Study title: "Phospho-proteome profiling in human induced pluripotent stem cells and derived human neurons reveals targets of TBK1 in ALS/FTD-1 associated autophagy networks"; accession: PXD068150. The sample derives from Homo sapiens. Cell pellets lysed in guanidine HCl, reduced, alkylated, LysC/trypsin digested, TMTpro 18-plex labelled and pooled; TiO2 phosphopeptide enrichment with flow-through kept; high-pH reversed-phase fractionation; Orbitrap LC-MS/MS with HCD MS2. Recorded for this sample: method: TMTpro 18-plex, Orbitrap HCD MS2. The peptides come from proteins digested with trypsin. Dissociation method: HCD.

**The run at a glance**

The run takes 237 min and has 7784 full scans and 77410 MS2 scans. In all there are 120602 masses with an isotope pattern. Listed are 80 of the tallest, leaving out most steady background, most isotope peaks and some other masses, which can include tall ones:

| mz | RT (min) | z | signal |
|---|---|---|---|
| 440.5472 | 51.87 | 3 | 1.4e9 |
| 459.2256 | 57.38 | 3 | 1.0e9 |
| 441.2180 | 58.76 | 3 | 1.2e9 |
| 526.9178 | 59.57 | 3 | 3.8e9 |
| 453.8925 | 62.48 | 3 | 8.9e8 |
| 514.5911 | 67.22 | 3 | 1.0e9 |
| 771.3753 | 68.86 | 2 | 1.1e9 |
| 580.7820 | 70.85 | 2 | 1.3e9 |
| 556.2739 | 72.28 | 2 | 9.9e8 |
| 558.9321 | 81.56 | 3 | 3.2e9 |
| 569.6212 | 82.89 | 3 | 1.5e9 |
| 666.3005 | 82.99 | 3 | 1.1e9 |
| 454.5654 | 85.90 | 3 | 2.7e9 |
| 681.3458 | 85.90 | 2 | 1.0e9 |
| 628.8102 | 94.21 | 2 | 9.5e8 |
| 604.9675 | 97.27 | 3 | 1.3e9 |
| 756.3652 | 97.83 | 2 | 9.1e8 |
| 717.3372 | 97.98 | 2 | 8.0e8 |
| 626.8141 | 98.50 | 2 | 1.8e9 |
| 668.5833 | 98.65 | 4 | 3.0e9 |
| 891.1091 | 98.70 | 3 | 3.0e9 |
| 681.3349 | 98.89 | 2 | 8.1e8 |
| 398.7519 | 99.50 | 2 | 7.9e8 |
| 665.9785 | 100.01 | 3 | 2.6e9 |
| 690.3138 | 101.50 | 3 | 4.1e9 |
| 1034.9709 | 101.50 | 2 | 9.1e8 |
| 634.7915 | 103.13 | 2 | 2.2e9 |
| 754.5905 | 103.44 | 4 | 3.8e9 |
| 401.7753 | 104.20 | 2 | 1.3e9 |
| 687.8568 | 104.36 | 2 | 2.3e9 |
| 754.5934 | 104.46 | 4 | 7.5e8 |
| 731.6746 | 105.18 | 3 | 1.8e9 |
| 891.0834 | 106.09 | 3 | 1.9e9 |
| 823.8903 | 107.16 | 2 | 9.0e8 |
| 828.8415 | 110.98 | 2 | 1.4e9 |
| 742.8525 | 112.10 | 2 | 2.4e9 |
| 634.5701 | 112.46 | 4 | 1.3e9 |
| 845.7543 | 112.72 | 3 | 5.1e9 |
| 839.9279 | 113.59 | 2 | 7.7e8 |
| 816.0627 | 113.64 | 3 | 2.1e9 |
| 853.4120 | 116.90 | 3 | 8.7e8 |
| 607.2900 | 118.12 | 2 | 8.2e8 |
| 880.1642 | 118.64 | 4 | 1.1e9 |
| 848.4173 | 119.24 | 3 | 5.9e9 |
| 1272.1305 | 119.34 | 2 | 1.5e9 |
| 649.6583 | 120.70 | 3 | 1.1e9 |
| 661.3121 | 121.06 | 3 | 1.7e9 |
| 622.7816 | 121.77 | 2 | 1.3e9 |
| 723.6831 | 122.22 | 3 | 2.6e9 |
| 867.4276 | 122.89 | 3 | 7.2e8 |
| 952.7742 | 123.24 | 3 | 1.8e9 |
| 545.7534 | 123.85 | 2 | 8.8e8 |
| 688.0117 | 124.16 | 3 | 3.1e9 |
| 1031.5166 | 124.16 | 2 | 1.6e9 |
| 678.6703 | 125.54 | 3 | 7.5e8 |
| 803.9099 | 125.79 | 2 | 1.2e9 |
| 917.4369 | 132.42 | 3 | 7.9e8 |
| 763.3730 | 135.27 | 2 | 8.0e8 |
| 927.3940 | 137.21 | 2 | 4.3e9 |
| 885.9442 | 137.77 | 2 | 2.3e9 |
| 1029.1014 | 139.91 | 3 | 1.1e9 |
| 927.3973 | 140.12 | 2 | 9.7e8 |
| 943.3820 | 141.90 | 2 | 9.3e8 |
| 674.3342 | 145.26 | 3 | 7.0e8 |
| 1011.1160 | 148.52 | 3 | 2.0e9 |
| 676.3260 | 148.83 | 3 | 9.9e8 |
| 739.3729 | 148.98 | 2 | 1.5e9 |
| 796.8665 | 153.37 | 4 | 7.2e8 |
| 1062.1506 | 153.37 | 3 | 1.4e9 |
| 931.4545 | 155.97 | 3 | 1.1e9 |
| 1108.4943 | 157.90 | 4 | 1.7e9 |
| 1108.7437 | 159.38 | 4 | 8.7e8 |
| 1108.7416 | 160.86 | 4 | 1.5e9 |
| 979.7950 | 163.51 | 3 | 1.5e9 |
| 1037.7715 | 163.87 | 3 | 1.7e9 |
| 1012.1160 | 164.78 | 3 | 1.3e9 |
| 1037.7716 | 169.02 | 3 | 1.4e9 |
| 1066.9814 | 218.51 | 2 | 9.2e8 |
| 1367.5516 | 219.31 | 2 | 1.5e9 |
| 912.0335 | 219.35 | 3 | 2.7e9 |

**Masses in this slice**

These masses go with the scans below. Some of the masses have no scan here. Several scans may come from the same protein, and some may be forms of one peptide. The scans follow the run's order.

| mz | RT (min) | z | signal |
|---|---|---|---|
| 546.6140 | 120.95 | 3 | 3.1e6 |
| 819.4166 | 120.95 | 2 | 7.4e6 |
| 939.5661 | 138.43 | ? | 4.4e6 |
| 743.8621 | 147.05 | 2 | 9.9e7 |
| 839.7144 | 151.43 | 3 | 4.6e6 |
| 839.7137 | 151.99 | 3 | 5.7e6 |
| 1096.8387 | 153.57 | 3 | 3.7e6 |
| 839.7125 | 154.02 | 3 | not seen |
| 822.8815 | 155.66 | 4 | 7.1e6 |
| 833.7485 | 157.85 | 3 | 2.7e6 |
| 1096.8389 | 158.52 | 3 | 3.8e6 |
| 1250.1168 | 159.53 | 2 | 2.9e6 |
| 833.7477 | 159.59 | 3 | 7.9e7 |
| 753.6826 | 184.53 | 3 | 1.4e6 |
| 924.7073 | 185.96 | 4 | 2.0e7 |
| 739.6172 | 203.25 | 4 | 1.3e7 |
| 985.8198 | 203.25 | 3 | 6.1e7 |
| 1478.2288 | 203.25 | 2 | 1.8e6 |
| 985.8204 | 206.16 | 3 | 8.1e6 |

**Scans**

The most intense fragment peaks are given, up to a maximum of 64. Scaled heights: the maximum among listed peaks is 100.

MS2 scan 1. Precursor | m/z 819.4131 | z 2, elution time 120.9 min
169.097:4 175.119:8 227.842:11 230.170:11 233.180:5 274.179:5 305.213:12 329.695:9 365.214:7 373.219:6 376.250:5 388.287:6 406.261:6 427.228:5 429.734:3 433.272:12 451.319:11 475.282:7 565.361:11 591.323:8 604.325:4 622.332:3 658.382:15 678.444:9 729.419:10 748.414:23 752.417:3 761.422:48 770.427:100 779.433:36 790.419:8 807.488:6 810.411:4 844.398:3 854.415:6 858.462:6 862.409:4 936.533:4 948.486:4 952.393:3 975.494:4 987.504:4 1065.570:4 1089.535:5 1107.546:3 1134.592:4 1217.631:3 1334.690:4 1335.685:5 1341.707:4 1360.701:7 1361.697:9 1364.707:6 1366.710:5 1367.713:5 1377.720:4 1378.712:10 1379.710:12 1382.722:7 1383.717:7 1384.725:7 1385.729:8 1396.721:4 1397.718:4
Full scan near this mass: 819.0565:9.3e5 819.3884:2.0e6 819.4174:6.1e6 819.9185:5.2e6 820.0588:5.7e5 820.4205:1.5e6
Sequence: [TMTpro]-TS[Phospho]EEELNK[TMTpro]
Estimated confidence: 0.90
Also possible: none close
Fragment annotation:
770.427  precursor-H3PO4++
305.213  intact tag
451.319  y1
565.361  y2
678.444  y3
475.282  b2-H3PO4
406.261  b1
807.488  y4
1089.535  b7-H3PO4
1065.570  y6
1134.592  y7-H3PO4
936.533  y5
810.411  precursor-H2O++
604.325  b3-H3PO4
862.409  b5-H3PO4
975.494  b6-H3PO4

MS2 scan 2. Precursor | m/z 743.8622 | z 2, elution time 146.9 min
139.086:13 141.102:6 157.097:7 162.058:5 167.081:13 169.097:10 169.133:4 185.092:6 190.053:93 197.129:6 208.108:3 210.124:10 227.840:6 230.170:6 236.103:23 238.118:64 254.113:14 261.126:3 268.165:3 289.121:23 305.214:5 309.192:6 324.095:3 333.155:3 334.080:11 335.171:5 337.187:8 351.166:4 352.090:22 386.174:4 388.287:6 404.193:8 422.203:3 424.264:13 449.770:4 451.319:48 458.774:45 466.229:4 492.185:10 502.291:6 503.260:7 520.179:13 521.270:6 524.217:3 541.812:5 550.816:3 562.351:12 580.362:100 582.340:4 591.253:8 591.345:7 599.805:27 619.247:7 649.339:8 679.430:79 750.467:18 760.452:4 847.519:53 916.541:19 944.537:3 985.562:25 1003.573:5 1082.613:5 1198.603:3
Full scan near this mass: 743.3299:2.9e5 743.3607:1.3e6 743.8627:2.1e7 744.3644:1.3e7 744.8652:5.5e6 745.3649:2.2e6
Sequence: [Acetyl]-M[Oxidation]VPSS[Phospho]PAVEK[TMTpro]
Estimated confidence: 0.98
Also possible: none close
Fragment annotation:
580.362  y2
190.053  b1
679.430  y3
847.519  y5
451.319  y1
458.774  y6-H3PO4++
599.805  y8++
289.121  b2
352.090  internal-PSS[Phospho]
916.541  y6-H3PO4
750.467  y4
424.264  y5++
520.179  internal-PSS[Phospho]PA
167.081  internal-PS-H2O
562.351  y2-H2O
334.080  internal-PSS[Phospho]-H2O
169.097  internal-PA
649.339  y9++
157.097  internal-PS-CO
619.247  internal-PSS[Phospho]PAV
141.102  internal-PA-CO
197.129  internal-VP
185.092  internal-PS
502.291  y7-H3PO4++
162.058  a1
1003.573  y7-H3PO4
305.214  intact tag
169.133  internal-VP-CO
386.174  b3
268.165  internal-PAV
261.126  a2
550.816  y8-H3PO4++
1198.603  y8

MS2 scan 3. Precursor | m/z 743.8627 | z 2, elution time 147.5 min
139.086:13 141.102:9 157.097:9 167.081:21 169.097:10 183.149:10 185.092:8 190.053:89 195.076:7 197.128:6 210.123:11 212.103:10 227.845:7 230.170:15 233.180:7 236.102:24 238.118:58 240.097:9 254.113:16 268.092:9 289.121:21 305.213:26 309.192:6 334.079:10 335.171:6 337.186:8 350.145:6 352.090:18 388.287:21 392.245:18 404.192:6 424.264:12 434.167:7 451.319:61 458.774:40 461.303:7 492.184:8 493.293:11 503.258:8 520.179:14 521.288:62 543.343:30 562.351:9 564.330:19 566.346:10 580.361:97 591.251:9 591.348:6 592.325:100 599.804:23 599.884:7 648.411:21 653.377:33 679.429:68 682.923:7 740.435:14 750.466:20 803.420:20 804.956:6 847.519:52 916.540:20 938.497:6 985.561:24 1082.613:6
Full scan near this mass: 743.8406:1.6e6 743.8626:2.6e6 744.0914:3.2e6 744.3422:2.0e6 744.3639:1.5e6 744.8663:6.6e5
Same precursor as scan 2. Shared peaks include scan 2's b2, y1, y2, y3, y4, y5, y5++ and y8++.
Sequence: [Acetyl]-M[Oxidation]VPSS[Phospho]PAVEK[TMTpro]
Estimated confidence: 0.95
Also possible: none close
Fragment annotation:
580.361  y2
190.053  b1
679.429  y3
451.319  y1
847.519  y5
458.774  y6-H3PO4++
305.213  intact tag
599.804  y8++
289.121  b2
916.540  y6-H3PO4
750.466  y4
352.090  internal-PSS[Phospho]
520.179  internal-PSS[Phospho]PA
424.264  y5++
334.079  internal-PSS[Phospho]-H2O
562.351  y2-H2O

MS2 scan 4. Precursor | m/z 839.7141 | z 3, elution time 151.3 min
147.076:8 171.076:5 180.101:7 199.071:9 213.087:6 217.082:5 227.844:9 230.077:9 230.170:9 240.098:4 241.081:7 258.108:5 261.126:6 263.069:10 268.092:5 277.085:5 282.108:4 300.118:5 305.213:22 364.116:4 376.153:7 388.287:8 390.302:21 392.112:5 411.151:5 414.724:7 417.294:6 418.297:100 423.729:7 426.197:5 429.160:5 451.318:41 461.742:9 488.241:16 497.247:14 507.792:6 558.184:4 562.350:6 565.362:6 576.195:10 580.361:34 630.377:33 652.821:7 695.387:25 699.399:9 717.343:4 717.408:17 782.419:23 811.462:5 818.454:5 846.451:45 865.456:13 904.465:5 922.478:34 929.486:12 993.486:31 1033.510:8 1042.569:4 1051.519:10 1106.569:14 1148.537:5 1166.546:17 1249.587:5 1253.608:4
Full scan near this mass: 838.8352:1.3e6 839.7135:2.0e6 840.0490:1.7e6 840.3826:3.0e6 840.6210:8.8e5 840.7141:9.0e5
Sequence: [TMTpro]-IPDSEM[Oxidation]LM[Oxidation]DEGT[Phospho]SDEK[TMTpro]
Estimated confidence: 0.95
Also possible: none close
Fragment annotation:
418.297  b1
846.451  b5
451.318  y1
922.478  y6-H3PO4
580.361  y2
630.377  b3
993.486  b6
695.387  y3
782.419  y4
305.213  intact tag
390.302  a1
1166.546  y8-H3PO4
717.408  b4
1106.569  b7
865.456  y5-H3PO4
929.486  b6-CH4SO
263.069  internal-M[Oxidation]D
576.195  internal-PDSEM[Oxidation]
1051.519  y7-H3PO4
699.399  b4-H2O
461.742  y6-H3PO4++
199.071  internal-SE-H2O
376.153  internal-LM[Oxidation]D
261.126  internal-M[Oxidation]L
562.350  y2-H2O
213.087  internal-PD
429.160  internal-PDSE
217.082  internal-SE
392.112  internal-M[Oxidation]DE
277.085  internal-EM[Oxidation]
300.118  internal-PDS
818.454  a5
1253.608  b8
364.116  internal-SEM[Oxidation]
282.108  internal-PDS-H2O
1042.569  b7-CH4SO

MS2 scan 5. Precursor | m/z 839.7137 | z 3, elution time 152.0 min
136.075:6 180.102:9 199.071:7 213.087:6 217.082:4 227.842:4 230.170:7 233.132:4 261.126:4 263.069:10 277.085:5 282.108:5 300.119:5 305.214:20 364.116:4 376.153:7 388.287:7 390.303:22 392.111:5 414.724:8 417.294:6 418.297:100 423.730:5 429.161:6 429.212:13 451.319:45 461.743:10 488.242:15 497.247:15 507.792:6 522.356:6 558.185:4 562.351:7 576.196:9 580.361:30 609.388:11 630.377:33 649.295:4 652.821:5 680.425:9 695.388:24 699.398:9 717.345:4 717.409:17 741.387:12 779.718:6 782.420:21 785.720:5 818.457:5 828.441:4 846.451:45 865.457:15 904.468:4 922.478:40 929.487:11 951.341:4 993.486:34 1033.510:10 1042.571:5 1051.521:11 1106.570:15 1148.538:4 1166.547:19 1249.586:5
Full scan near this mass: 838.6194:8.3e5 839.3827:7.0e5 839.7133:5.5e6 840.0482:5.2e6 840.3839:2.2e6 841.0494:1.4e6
The same precursor as scan 4. Shared peaks include scan 4's b4, b5, b6, b7, y1, y2, y3 and y4.
Sequence: [TMTpro]-IPDSEM[Oxidation]LM[Oxidation]DEGT[Phospho]SDEK[TMTpro]
Estimated confidence: 0.95
Also possible: none close
Fragment annotation:
418.297  b1
846.451  b5
451.319  y1
922.478  y6-H3PO4
993.486  b6
630.377  b3
580.361  y2
695.388  y3
390.303  a1
782.420  y4
305.214  intact tag
1166.547  y8-H3PO4
717.409  b4
1106.570  b7
865.457  y5-H3PO4
929.487  b6-CH4SO
1051.521  y7-H3PO4
461.743  y6-H3PO4++
263.069  internal-M[Oxidation]D
576.196  internal-PDSEM[Oxidation]
699.398  b4-H2O
562.351  y2-H2O
199.071  internal-SE-H2O
376.153  internal-LM[Oxidation]D
213.087  internal-PD
429.161  internal-PDSE
818.457  a5
1042.571  b7-CH4SO
277.085  internal-EM[Oxidation]
392.111  internal-M[Oxidation]DE
300.119  internal-PDS
282.108  internal-PDS-H2O
364.116  internal-SEM[Oxidation]
828.441  b5-H2O
261.126  internal-M[Oxidation]L
217.082  internal-SE
233.132  internal-M[Oxidation]L-CO

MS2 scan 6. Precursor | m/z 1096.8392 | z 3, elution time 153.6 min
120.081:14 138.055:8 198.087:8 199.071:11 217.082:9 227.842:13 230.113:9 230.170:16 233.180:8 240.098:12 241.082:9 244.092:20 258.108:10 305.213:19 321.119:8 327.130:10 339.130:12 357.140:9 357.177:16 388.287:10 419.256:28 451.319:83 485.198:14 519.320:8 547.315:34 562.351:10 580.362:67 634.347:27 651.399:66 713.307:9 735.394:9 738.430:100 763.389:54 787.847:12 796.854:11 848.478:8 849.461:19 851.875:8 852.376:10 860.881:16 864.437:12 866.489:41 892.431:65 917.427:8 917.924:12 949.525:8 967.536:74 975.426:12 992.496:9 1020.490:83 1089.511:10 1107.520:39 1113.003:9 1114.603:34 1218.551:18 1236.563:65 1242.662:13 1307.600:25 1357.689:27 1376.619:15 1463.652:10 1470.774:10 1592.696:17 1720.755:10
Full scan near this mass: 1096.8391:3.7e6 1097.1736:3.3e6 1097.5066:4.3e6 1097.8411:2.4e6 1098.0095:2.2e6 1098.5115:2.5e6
Sequence: [TMTpro]-NQSEEQSEAS[Phospho]SEQLDQFTQSAEK[TMTpro]
Estimated confidence: 0.65
Also possible: [TMTpro]-NQSEEQSEASS[Phospho]EQLDQFTQSAEK[TMTpro] (prob. 0.35)
Localization is not certain.
Fragment annotation, taking the likeliest candidate:
738.430  y4
451.319  y1
1020.490  b6
967.536  y6
580.362  y2
651.399  y3
892.431  b5
1236.563  b8
763.389  b4
866.489  y5
1107.520  b7
1114.603  y7
547.315  b2
419.256  b1
1357.689  y9
634.347  b3
1307.600  b9
244.092  internal-DQ
849.461  y5-NH3
305.213  intact tag
1218.551  b8-H2O
1592.696  b12-H3PO4
357.177  internal-QLD
1376.619  b10-H3PO4
120.081  immonium F
1242.662  y8
240.098  internal-EQ-H2O
864.437  y12++
199.071  internal-SE-H2O
1089.511  b7-H2O
258.108  internal-EQ
1470.774  y10
562.351  y2-H2O
1463.652  b11-H3PO4
1720.755  b13-H3PO4
735.394  a4
992.496  a6
230.113  internal-TQ
217.082  internal-SE
848.478  y5-H2O
519.320  a2
949.525  y6-H2O

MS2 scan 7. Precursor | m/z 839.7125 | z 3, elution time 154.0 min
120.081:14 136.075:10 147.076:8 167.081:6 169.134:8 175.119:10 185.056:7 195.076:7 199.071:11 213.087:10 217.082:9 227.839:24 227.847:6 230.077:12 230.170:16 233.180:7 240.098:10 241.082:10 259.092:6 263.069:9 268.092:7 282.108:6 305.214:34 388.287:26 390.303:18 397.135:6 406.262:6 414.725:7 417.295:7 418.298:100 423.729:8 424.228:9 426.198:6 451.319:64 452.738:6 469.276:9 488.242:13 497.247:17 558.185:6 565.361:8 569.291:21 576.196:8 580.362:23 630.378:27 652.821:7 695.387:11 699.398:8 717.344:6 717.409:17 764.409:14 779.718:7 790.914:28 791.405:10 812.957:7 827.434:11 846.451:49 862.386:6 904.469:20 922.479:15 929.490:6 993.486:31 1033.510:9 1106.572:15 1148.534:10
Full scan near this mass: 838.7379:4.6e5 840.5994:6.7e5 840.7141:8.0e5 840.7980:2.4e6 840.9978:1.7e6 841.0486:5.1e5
The same precursor as scan 5, but 2 min later. A modification may sit on another residue here, which would move the fragments between the two sites. Shared peaks include scan 5's b3, b4, b5, b6, b7, y1, y2 and y3.
Sequence: [TMTpro]-IPDSEM[Oxidation]LM[Oxidation]DEGTS[Phospho]DEK[TMTpro]
Estimated confidence: 0.98
Also possible: none close
Fragment annotation:
418.298  b1
451.319  y1
846.451  b5
305.214  intact tag
993.486  b6
630.378  b3
580.362  y2
390.303  a1
717.409  b4
922.479  y6-H3PO4
1106.572  b7
764.409  y4-H3PO4
695.387  y3
199.071  internal-SE-H2O
213.087  internal-PD
217.082  internal-SE
263.069  internal-M[Oxidation]D
576.196  internal-PDSEM[Oxidation]
699.398  b4-H2O
862.386  y4
929.490  b6-CH4SO

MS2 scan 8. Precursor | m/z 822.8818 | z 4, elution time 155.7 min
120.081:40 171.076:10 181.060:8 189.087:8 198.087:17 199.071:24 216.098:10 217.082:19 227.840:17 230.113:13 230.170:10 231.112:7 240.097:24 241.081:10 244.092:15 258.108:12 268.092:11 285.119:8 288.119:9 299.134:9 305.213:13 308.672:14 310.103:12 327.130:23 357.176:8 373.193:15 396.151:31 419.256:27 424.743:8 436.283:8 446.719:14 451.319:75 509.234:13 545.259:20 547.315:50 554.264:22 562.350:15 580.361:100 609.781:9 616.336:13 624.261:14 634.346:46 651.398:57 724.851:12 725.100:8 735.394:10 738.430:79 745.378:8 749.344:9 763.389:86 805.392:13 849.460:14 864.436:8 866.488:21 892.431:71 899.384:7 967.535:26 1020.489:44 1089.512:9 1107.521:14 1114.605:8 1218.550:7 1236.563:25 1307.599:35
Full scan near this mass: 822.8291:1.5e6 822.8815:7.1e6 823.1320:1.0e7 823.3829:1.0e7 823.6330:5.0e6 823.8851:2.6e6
Sequence: [TMTpro]-NQSEEQSEASS[Phospho]EQLDQFTQSAEK[TMTpro]
Estimated confidence: 0.75
Also possible: [TMTpro]-NQSEEQSEAS[Phospho]SEQLDQFTQSAEK[TMTpro] (prob. 0.25)
Localization is not certain.
Fragment annotation, taking the likeliest candidate:
580.361  y2
763.389  b4
738.430  y4
451.319  y1
892.431  b5
651.398  y3
547.315  b2
634.346  b3
1020.489  b6
120.081  immonium F
1307.599  b9
419.256  b1
967.535  y6
1236.563  b8
240.097  internal-EQ-H2O
199.071  internal-SE-H2O
866.488  y5
217.082  internal-SE
198.087  internal-QS-H2O
244.092  internal-DQ
562.350  y2-H2O
849.460  y5-NH3
1107.521  b7
230.113  internal-TQ
616.336  b3-H2O
305.213  intact tag
258.108  internal-EQ
216.098  internal-QS
735.394  a4
288.119  internal-SEA
1089.512  b7-H2O
357.176  internal-QLD
1114.605  y7
424.743  y5-H2O++
745.378  b4-H2O
864.436  y12++
189.087  internal-SE-CO
1218.550  b8-H2O

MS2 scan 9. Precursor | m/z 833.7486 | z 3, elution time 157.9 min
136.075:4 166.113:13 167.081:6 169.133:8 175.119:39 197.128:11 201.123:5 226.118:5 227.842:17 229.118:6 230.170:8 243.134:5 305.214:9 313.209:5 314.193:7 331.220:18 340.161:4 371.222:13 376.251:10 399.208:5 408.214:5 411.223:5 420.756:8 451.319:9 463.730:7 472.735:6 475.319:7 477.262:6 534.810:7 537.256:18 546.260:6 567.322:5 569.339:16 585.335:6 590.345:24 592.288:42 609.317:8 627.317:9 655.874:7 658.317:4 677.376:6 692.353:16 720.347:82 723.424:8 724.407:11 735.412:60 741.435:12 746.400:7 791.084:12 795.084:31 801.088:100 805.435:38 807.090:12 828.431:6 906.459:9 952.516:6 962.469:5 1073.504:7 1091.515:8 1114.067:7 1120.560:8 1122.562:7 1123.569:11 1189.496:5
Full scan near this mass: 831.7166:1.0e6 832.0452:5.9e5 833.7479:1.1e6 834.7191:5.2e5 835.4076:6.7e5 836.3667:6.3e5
Sequence: [TMTpro]-AVDSS[Phospho]SEEIEVEVPVVDRR
Estimated confidence: 0.85
Also possible: [TMTpro]-AVDSSS[Phospho]EEIEVEVPVVDRR (prob. 0.05); [TMTpro]-AVDS[Phospho]SSEEIEVEVPVVDRR (prob. 0.05)
Localization is not certain.
Fragment annotation, taking the likeliest candidate:
801.088  precursor-H3PO4+++
175.119  y1
590.345  b3
331.220  y2
166.113  y2++
371.222  y6++
741.435  y6
724.407  y6-NH3
376.251  b1
906.459  y16-H3PO4++
305.214  intact tag
1091.515  b8-H3PO4
723.424  y6-H2O
420.756  y7++
314.193  y2-NH3
1114.067  b18-H3PO4++
655.874  y11++
746.400  b5-H3PO4
534.810  y9++
475.319  b2
952.516  y8-NH3
677.376  b4
828.431  y14++
313.209  y2-H2O
1189.496  b8
567.322  internal-PVVDR
411.223  internal-PVVD
962.469  b7-H3PO4

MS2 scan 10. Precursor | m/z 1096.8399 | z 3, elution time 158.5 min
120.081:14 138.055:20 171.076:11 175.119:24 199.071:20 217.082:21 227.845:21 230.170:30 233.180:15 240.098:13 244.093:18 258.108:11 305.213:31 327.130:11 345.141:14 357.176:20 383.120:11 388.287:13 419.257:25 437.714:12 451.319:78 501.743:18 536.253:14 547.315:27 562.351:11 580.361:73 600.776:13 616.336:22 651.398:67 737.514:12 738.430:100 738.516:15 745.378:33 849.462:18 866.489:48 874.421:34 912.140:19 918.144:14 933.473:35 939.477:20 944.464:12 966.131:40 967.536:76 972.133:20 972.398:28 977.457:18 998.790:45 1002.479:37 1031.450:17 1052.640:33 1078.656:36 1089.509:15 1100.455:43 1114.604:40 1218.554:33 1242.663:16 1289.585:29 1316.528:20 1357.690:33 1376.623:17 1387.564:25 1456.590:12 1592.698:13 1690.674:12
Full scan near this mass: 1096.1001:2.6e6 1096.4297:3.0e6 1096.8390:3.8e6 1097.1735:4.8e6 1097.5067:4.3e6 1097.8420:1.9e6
Sequence: [TMTpro]-NQS[Phospho]EEQSEASSEQLDQFTQSAEK[TMTpro]
Estimated confidence: 0.99
Also possible: none close
Fragment annotation:
738.430  y4
451.319  y1
967.536  y6
580.361  y2
651.398  y3
866.489  y5
1100.455  b6
1114.604  y7
1002.479  b6-H3PO4
874.421  b5-H3PO4
745.378  b4-H3PO4
1218.554  b8-H3PO4
1357.690  y9
305.213  intact tag
1289.585  b9-H3PO4
972.398  b5
547.315  b2
1387.564  b9
419.257  b1
616.336  b3-H3PO4
217.082  internal-SE
1316.528  b8
357.176  internal-QLD
199.071  internal-SE-H2O
244.093  internal-DQ
849.462  y5-NH3
1376.623  b10-H3PO4
1242.663  y8
1089.509  b7-H3PO4
345.141  internal-EQS
120.081  immonium F
240.098  internal-EQ-H2O
1592.698  b12-H3PO4
1456.590  b10-H2O
1690.674  b12
258.108  internal-EQ
327.130  internal-EQS-H2O
562.351  y2-H2O

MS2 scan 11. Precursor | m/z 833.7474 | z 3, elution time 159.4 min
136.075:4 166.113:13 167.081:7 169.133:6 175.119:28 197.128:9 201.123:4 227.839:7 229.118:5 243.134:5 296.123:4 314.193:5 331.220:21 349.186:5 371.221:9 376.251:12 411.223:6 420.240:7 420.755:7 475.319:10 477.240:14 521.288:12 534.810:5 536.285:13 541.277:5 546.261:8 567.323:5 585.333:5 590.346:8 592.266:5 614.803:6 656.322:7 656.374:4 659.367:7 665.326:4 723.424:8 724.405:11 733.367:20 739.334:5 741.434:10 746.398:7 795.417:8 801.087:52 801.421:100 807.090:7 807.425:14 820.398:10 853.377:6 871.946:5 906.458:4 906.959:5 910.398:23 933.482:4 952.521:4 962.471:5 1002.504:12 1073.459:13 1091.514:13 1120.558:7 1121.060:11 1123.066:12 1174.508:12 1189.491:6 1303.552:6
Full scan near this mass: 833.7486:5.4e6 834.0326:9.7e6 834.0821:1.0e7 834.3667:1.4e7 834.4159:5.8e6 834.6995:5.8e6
The same precursor as scan 9. A modification may sit on another residue here, which would move the fragments between the two sites. Recurring here: scan 9's b8, y1, y2, y2++, y6, y6++, y7++ and y9++.
Sequence: [TMTpro]-AVDS[Phospho]SSEEIEVEVPVVDRR
Estimated confidence: 0.90
Also possible: none close
Fragment annotation:
801.421  precursor-H3PO4+++ 13C
801.087  precursor-H3PO4+++
175.119  y1
331.220  y2
1091.514  b8-H3PO4
166.113  y2++
376.251  b1
724.405  y6-NH3
475.319  b2
741.434  y6
371.221  y6++
590.346  b3
723.424  y6-H2O
420.755  y7++
659.367  b4-H3PO4
746.398  b5-H3PO4
1189.491  b8
411.223  internal-PVVD
962.471  b7-H3PO4
906.959  y16-H3PO4++ 13C
314.193  y2-NH3
534.810  y9++
871.946  y15++
739.334  b4-H2O
567.323  internal-PVVDR
906.458  y16-H3PO4++
952.521  y8-NH3

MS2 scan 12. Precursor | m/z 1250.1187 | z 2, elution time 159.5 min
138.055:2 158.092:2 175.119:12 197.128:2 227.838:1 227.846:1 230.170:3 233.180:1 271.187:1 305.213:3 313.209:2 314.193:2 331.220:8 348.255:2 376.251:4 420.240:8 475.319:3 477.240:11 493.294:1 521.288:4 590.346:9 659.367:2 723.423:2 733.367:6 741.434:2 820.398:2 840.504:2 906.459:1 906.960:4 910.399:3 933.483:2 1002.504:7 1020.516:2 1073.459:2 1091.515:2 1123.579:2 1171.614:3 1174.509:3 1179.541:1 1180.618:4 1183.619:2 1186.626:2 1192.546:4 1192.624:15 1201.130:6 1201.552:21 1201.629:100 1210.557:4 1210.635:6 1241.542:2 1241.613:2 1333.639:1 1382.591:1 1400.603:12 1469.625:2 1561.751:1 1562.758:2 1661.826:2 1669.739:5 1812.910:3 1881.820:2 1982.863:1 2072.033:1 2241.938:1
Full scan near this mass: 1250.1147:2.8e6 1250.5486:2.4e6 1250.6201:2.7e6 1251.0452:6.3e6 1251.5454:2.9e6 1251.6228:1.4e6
Sequence: [TMTpro]-AVDS[Phospho]SSEEIEVEVPVVDRR
Estimated confidence: 0.50
Also possible: [TMTpro]-AVDSS[Phospho]SEEIEVEVPVVDRR (prob. 0.25); [TMTpro]-AVDSSS[Phospho]EEIEVEVPVVDRR (prob. 0.25)
Localization is not certain.
Fragment annotation, taking the likeliest candidate:
175.119  y1
590.346  b3
331.220  y2
1201.130  precursor-H3PO4++
376.251  b1
305.213  intact tag
475.319  b2
741.434  y6
659.367  b4-H3PO4
314.193  y2-NH3
313.209  y2-H2O
1241.613  precursor-NH3++
158.092  y1-NH3
348.255  a1
1091.515  b8-H3PO4
1562.758  b12-H3PO4 13C
723.423  y6-H2O
840.504  y7
1333.639  b10-H3PO4
1561.751  b12-H3PO4
906.459  y16-H3PO4++

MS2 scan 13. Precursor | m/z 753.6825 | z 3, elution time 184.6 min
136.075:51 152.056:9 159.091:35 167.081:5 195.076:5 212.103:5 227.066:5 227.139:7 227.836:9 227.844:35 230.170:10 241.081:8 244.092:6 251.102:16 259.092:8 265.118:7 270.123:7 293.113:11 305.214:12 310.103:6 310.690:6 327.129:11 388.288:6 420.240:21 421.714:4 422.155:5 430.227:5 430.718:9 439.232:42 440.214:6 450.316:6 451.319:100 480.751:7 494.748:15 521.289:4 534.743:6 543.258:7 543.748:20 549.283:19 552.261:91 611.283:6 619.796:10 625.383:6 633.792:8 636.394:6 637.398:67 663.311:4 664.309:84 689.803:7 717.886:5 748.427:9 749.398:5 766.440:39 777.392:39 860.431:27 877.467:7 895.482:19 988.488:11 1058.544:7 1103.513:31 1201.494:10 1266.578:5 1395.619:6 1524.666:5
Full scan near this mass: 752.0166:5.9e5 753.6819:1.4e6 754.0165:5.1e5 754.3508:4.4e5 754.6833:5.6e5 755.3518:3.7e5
Sequence: [TMTpro]-DEDLT[Phospho]QDYEEWK[TMTpro]
Estimated confidence: 0.99
Also possible: none close
Fragment annotation:
451.319  y1
664.309  b3
637.398  y2
136.075  immonium Y
777.392  b4
766.440  y3
159.091  immonium W
1103.513  b7-H3PO4
860.431  b5-H3PO4
420.240  b1
895.482  y4
549.283  b2
305.214  intact tag
293.113  internal-YE
988.488  b6-H3PO4
1201.494  b7
748.427  y3-H2O
259.092  internal-EE
241.081  internal-EE-H2O
1058.544  y5
265.118  internal-YE-CO
877.467  y4-H2O
310.690  y2-NH3++
244.092  internal-QD
1395.619  b9-H3PO4
1524.666  b10-H3PO4
749.398  a4
422.155  internal-YEE
1266.578  b8-H3PO4
521.289  a2

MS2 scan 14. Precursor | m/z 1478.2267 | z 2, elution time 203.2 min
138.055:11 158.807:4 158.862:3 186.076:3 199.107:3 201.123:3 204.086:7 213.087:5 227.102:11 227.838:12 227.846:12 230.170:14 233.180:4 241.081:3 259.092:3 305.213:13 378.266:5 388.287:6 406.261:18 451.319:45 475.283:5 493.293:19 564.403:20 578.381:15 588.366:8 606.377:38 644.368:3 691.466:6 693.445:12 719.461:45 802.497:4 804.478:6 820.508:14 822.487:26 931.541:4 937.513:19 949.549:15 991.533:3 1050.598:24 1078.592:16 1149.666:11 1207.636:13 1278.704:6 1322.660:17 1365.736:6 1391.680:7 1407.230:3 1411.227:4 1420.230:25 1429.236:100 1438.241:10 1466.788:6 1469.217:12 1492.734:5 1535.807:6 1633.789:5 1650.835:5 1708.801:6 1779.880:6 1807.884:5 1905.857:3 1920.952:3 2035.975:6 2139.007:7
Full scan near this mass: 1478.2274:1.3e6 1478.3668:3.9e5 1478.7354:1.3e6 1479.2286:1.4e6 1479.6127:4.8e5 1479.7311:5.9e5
Sequence: [TMTpro]-TSLITEEEDS[Phospho]TSEVLDEELK[TMTpro]
Estimated confidence: 0.98
Also possible: none close
Fragment annotation:
1429.236  precursor-H3PO4++
451.319  y1
719.461  b4
606.377  b3
822.487  y4
1050.598  y6
564.403  y2
493.293  b2
937.513  y5
406.261  b1
1322.660  b9
1078.592  b7
949.549  b6
578.381  a3
820.508  b5
1207.636  b8
305.213  intact tag
693.445  y3
1469.217  precursor-H2O++
1149.666  y7
588.366  b3-H2O
2139.007  y16-H3PO4
1391.680  b10-H3PO4
691.466  a4
804.478  y4-H2O
1466.788  y10
2035.975  b16-H3PO4
1535.807  y11-H3PO4
1365.736  y9
1278.704  y8
1708.801  b13-H3PO4
1779.880  y13-H3PO4
475.283  b2-H2O
378.266  a1
1650.835  y12-H3PO4
1633.789  y11
1492.734  b11-H3PO4
1807.884  b14-H3PO4
802.497  b5-H2O
931.541  b6-H2O
1920.952  b15-H3PO4
241.081  internal-EE-H2O
259.092  internal-EE
201.123  internal-SL
1905.857  b14

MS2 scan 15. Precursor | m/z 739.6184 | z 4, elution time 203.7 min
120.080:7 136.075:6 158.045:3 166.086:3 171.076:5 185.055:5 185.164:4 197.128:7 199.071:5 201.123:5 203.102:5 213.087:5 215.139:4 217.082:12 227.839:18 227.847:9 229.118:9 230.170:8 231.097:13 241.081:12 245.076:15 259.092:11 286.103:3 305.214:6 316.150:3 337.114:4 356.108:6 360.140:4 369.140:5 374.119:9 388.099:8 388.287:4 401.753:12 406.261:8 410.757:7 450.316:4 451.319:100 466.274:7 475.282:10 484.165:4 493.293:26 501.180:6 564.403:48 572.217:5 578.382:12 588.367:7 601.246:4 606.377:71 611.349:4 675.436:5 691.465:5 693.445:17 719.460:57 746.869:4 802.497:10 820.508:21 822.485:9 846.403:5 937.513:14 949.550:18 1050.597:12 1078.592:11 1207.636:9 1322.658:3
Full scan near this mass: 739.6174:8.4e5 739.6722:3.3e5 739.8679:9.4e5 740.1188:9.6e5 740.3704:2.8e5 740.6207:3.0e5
The same neutral mass as scan 14, at another charge and at about the same time. Recurring here: scan 14's b8, b9, y1, y2, y3, y4, y5 and y6.
Sequence: [TMTpro]-TSLITEEEDS[Phospho]TSEVLDEELK[TMTpro]
Estimated confidence: 0.60
Also possible: [TMTpro]-TSLITEEEDST[Phospho]SEVLDEELK[TMTpro] (prob. 0.20); [TMTpro]-TSLITEEEDSTS[Phospho]EVLDEELK[TMTpro] (prob. 0.15)
Localization is not certain.
Fragment annotation, taking the likeliest candidate:
451.319  y1
606.377  b3
719.460  b4
564.403  y2
493.293  b2
820.508  b5
949.550  b6
693.445  y3
245.076  internal-ED
937.513  y5
231.097  internal-TE
578.382  a3
217.082  internal-SE
1050.597  y6
241.081  internal-EE-H2O
1078.592  b7
259.092  internal-EE
802.497  b5-H2O
475.282  b2-H2O
822.485  y4
229.118  internal-EV
374.119  internal-EED
1207.636  b8
406.261  b1
588.367  b3-H2O
197.128  internal-IT-H2O
305.214  intact tag
356.108  internal-EED-H2O
213.087  internal-TE-H2O
199.071  internal-SE-H2O
675.436  y3-H2O
691.465  a4
201.123  internal-SL
203.102  internal-TE-CO
360.140  internal-TEE
215.139  internal-IT
316.150  internal-SEV
1322.658  b9

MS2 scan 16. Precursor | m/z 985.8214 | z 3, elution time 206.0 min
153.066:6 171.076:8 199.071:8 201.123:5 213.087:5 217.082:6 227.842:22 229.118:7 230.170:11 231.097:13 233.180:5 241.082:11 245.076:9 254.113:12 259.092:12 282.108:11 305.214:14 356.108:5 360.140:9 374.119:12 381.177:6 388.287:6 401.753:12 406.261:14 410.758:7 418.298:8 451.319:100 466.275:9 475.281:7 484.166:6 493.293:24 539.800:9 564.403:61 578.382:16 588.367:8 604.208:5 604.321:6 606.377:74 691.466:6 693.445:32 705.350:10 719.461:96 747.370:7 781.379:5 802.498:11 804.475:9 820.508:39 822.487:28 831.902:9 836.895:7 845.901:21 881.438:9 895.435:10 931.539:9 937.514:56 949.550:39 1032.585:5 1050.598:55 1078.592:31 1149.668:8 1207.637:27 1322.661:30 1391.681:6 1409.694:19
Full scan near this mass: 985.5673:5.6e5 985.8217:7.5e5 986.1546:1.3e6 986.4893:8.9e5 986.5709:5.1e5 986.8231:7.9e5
The same neutral mass as scan 14, in a different charge state, but 3 min later. A modification may sit on another residue here, which would move the fragments between the two sites. Recurring here: scan 14's b9, y1, y2, y3, y4, y5, y6 and y7.
Sequence: [TMTpro]-TSLITEEEDSTS[Phospho]EVLDEELK[TMTpro]
Estimated confidence: 0.80
Also possible: [TMTpro]-TSLITEEEDST[Phospho]SEVLDEELK[TMTpro] (prob. 0.15)
Localization is not certain.
Fragment annotation, taking the likeliest candidate:
451.319  y1
719.461  b4
606.377  b3
564.403  y2
937.514  y5
1050.598  y6
820.508  b5
949.550  b6
693.445  y3
1078.592  b7
1322.661  b9
822.487  y4
1207.637  b8
493.293  b2
1409.694  b10
578.382  a3
406.261  b1
305.214  intact tag
231.097  internal-TE
374.119  internal-EED
259.092  internal-EE
241.082  internal-EE-H2O
802.498  b5-H2O
245.076  internal-ED
360.140  internal-TEE
931.539  b6-H2O
804.475  y4-H2O
1149.668  y7
588.367  b3-H2O
475.281  b2-H2O
229.118  internal-EV
217.082  internal-ED-CO
691.466  a4
1391.681  b10-H2O
213.087  internal-TE-H2O
356.108  internal-EED-H2O
201.123  internal-SL
1032.585  y6-H2O

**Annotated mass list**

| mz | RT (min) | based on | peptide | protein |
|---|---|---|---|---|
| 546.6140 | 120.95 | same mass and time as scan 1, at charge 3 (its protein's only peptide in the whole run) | [TMTpro]-TS[Phospho]EEELNK[TMTpro] | VPS8 (rests on one peptide) |
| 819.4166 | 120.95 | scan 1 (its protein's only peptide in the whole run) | [TMTpro]-TS[Phospho]EEELNK[TMTpro] | VPS8 (rests on one peptide) |
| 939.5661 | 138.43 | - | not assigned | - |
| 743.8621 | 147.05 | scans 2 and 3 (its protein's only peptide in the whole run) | [Acetyl]-M[Oxidation]VPSS[Phospho]PAVEK[TMTpro] | SLC19A1 (rests on one peptide) |
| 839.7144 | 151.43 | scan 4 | [TMTpro]-IPDSEM[Oxidation]LM[Oxidation]DEGT[Phospho]SDEK[TMTpro] | FAM169A |
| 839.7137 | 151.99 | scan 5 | [TMTpro]-IPDSEM[Oxidation]LM[Oxidation]DEGT[Phospho]SDEK[TMTpro] | FAM169A |
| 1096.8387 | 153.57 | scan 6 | [TMTpro]-NQSEEQSEAS[Phospho]SEQLDQFTQSAEK[TMTpro] (site uncertain) | FAM169A |
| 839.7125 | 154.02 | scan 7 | [TMTpro]-IPDSEM[Oxidation]LM[Oxidation]DEGTS[Phospho]DEK[TMTpro] | FAM169A |
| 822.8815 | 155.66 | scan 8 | [TMTpro]-NQSEEQSEASS[Phospho]EQLDQFTQSAEK[TMTpro] (site uncertain) | FAM169A |
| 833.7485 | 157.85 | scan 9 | [TMTpro]-AVDSS[Phospho]SEEIEVEVPVVDRR (site uncertain) | FAM169A |
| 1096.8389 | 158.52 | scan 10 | [TMTpro]-NQS[Phospho]EEQSEASSEQLDQFTQSAEK[TMTpro] | FAM169A |
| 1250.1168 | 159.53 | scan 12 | [TMTpro]-AVDS[Phospho]SSEEIEVEVPVVDRR (site uncertain) | FAM169A |
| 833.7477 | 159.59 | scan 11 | [TMTpro]-AVDS[Phospho]SSEEIEVEVPVVDRR | FAM169A |
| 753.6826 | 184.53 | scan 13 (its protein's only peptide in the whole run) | [TMTpro]-DEDLT[Phospho]QDYEEWK[TMTpro] | ORC6 (rests on one peptide) |
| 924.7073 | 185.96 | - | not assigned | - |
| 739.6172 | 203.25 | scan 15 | [TMTpro]-TSLITEEEDS[Phospho]TSEVLDEELK[TMTpro] (site uncertain) | FAM169A |
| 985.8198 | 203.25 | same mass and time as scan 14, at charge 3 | [TMTpro]-TSLITEEEDS[Phospho]TSEVLDEELK[TMTpro] | FAM169A |
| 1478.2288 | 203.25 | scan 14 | [TMTpro]-TSLITEEEDS[Phospho]TSEVLDEELK[TMTpro] | FAM169A |
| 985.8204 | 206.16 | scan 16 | [TMTpro]-TSLITEEEDSTS[Phospho]EVLDEELK[TMTpro] (site uncertain) | FAM169A |

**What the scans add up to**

- Scans 4, 5, 6, 7, 8, 9, 10, 11, 12, 14, 15 and 16: 4 peptides of Soluble lamin-associated protein of 75 kDa (FAM169A, Q9Y6X4). These scans cover residues 438-457, 492-507 and 609-650 of its 670 residues.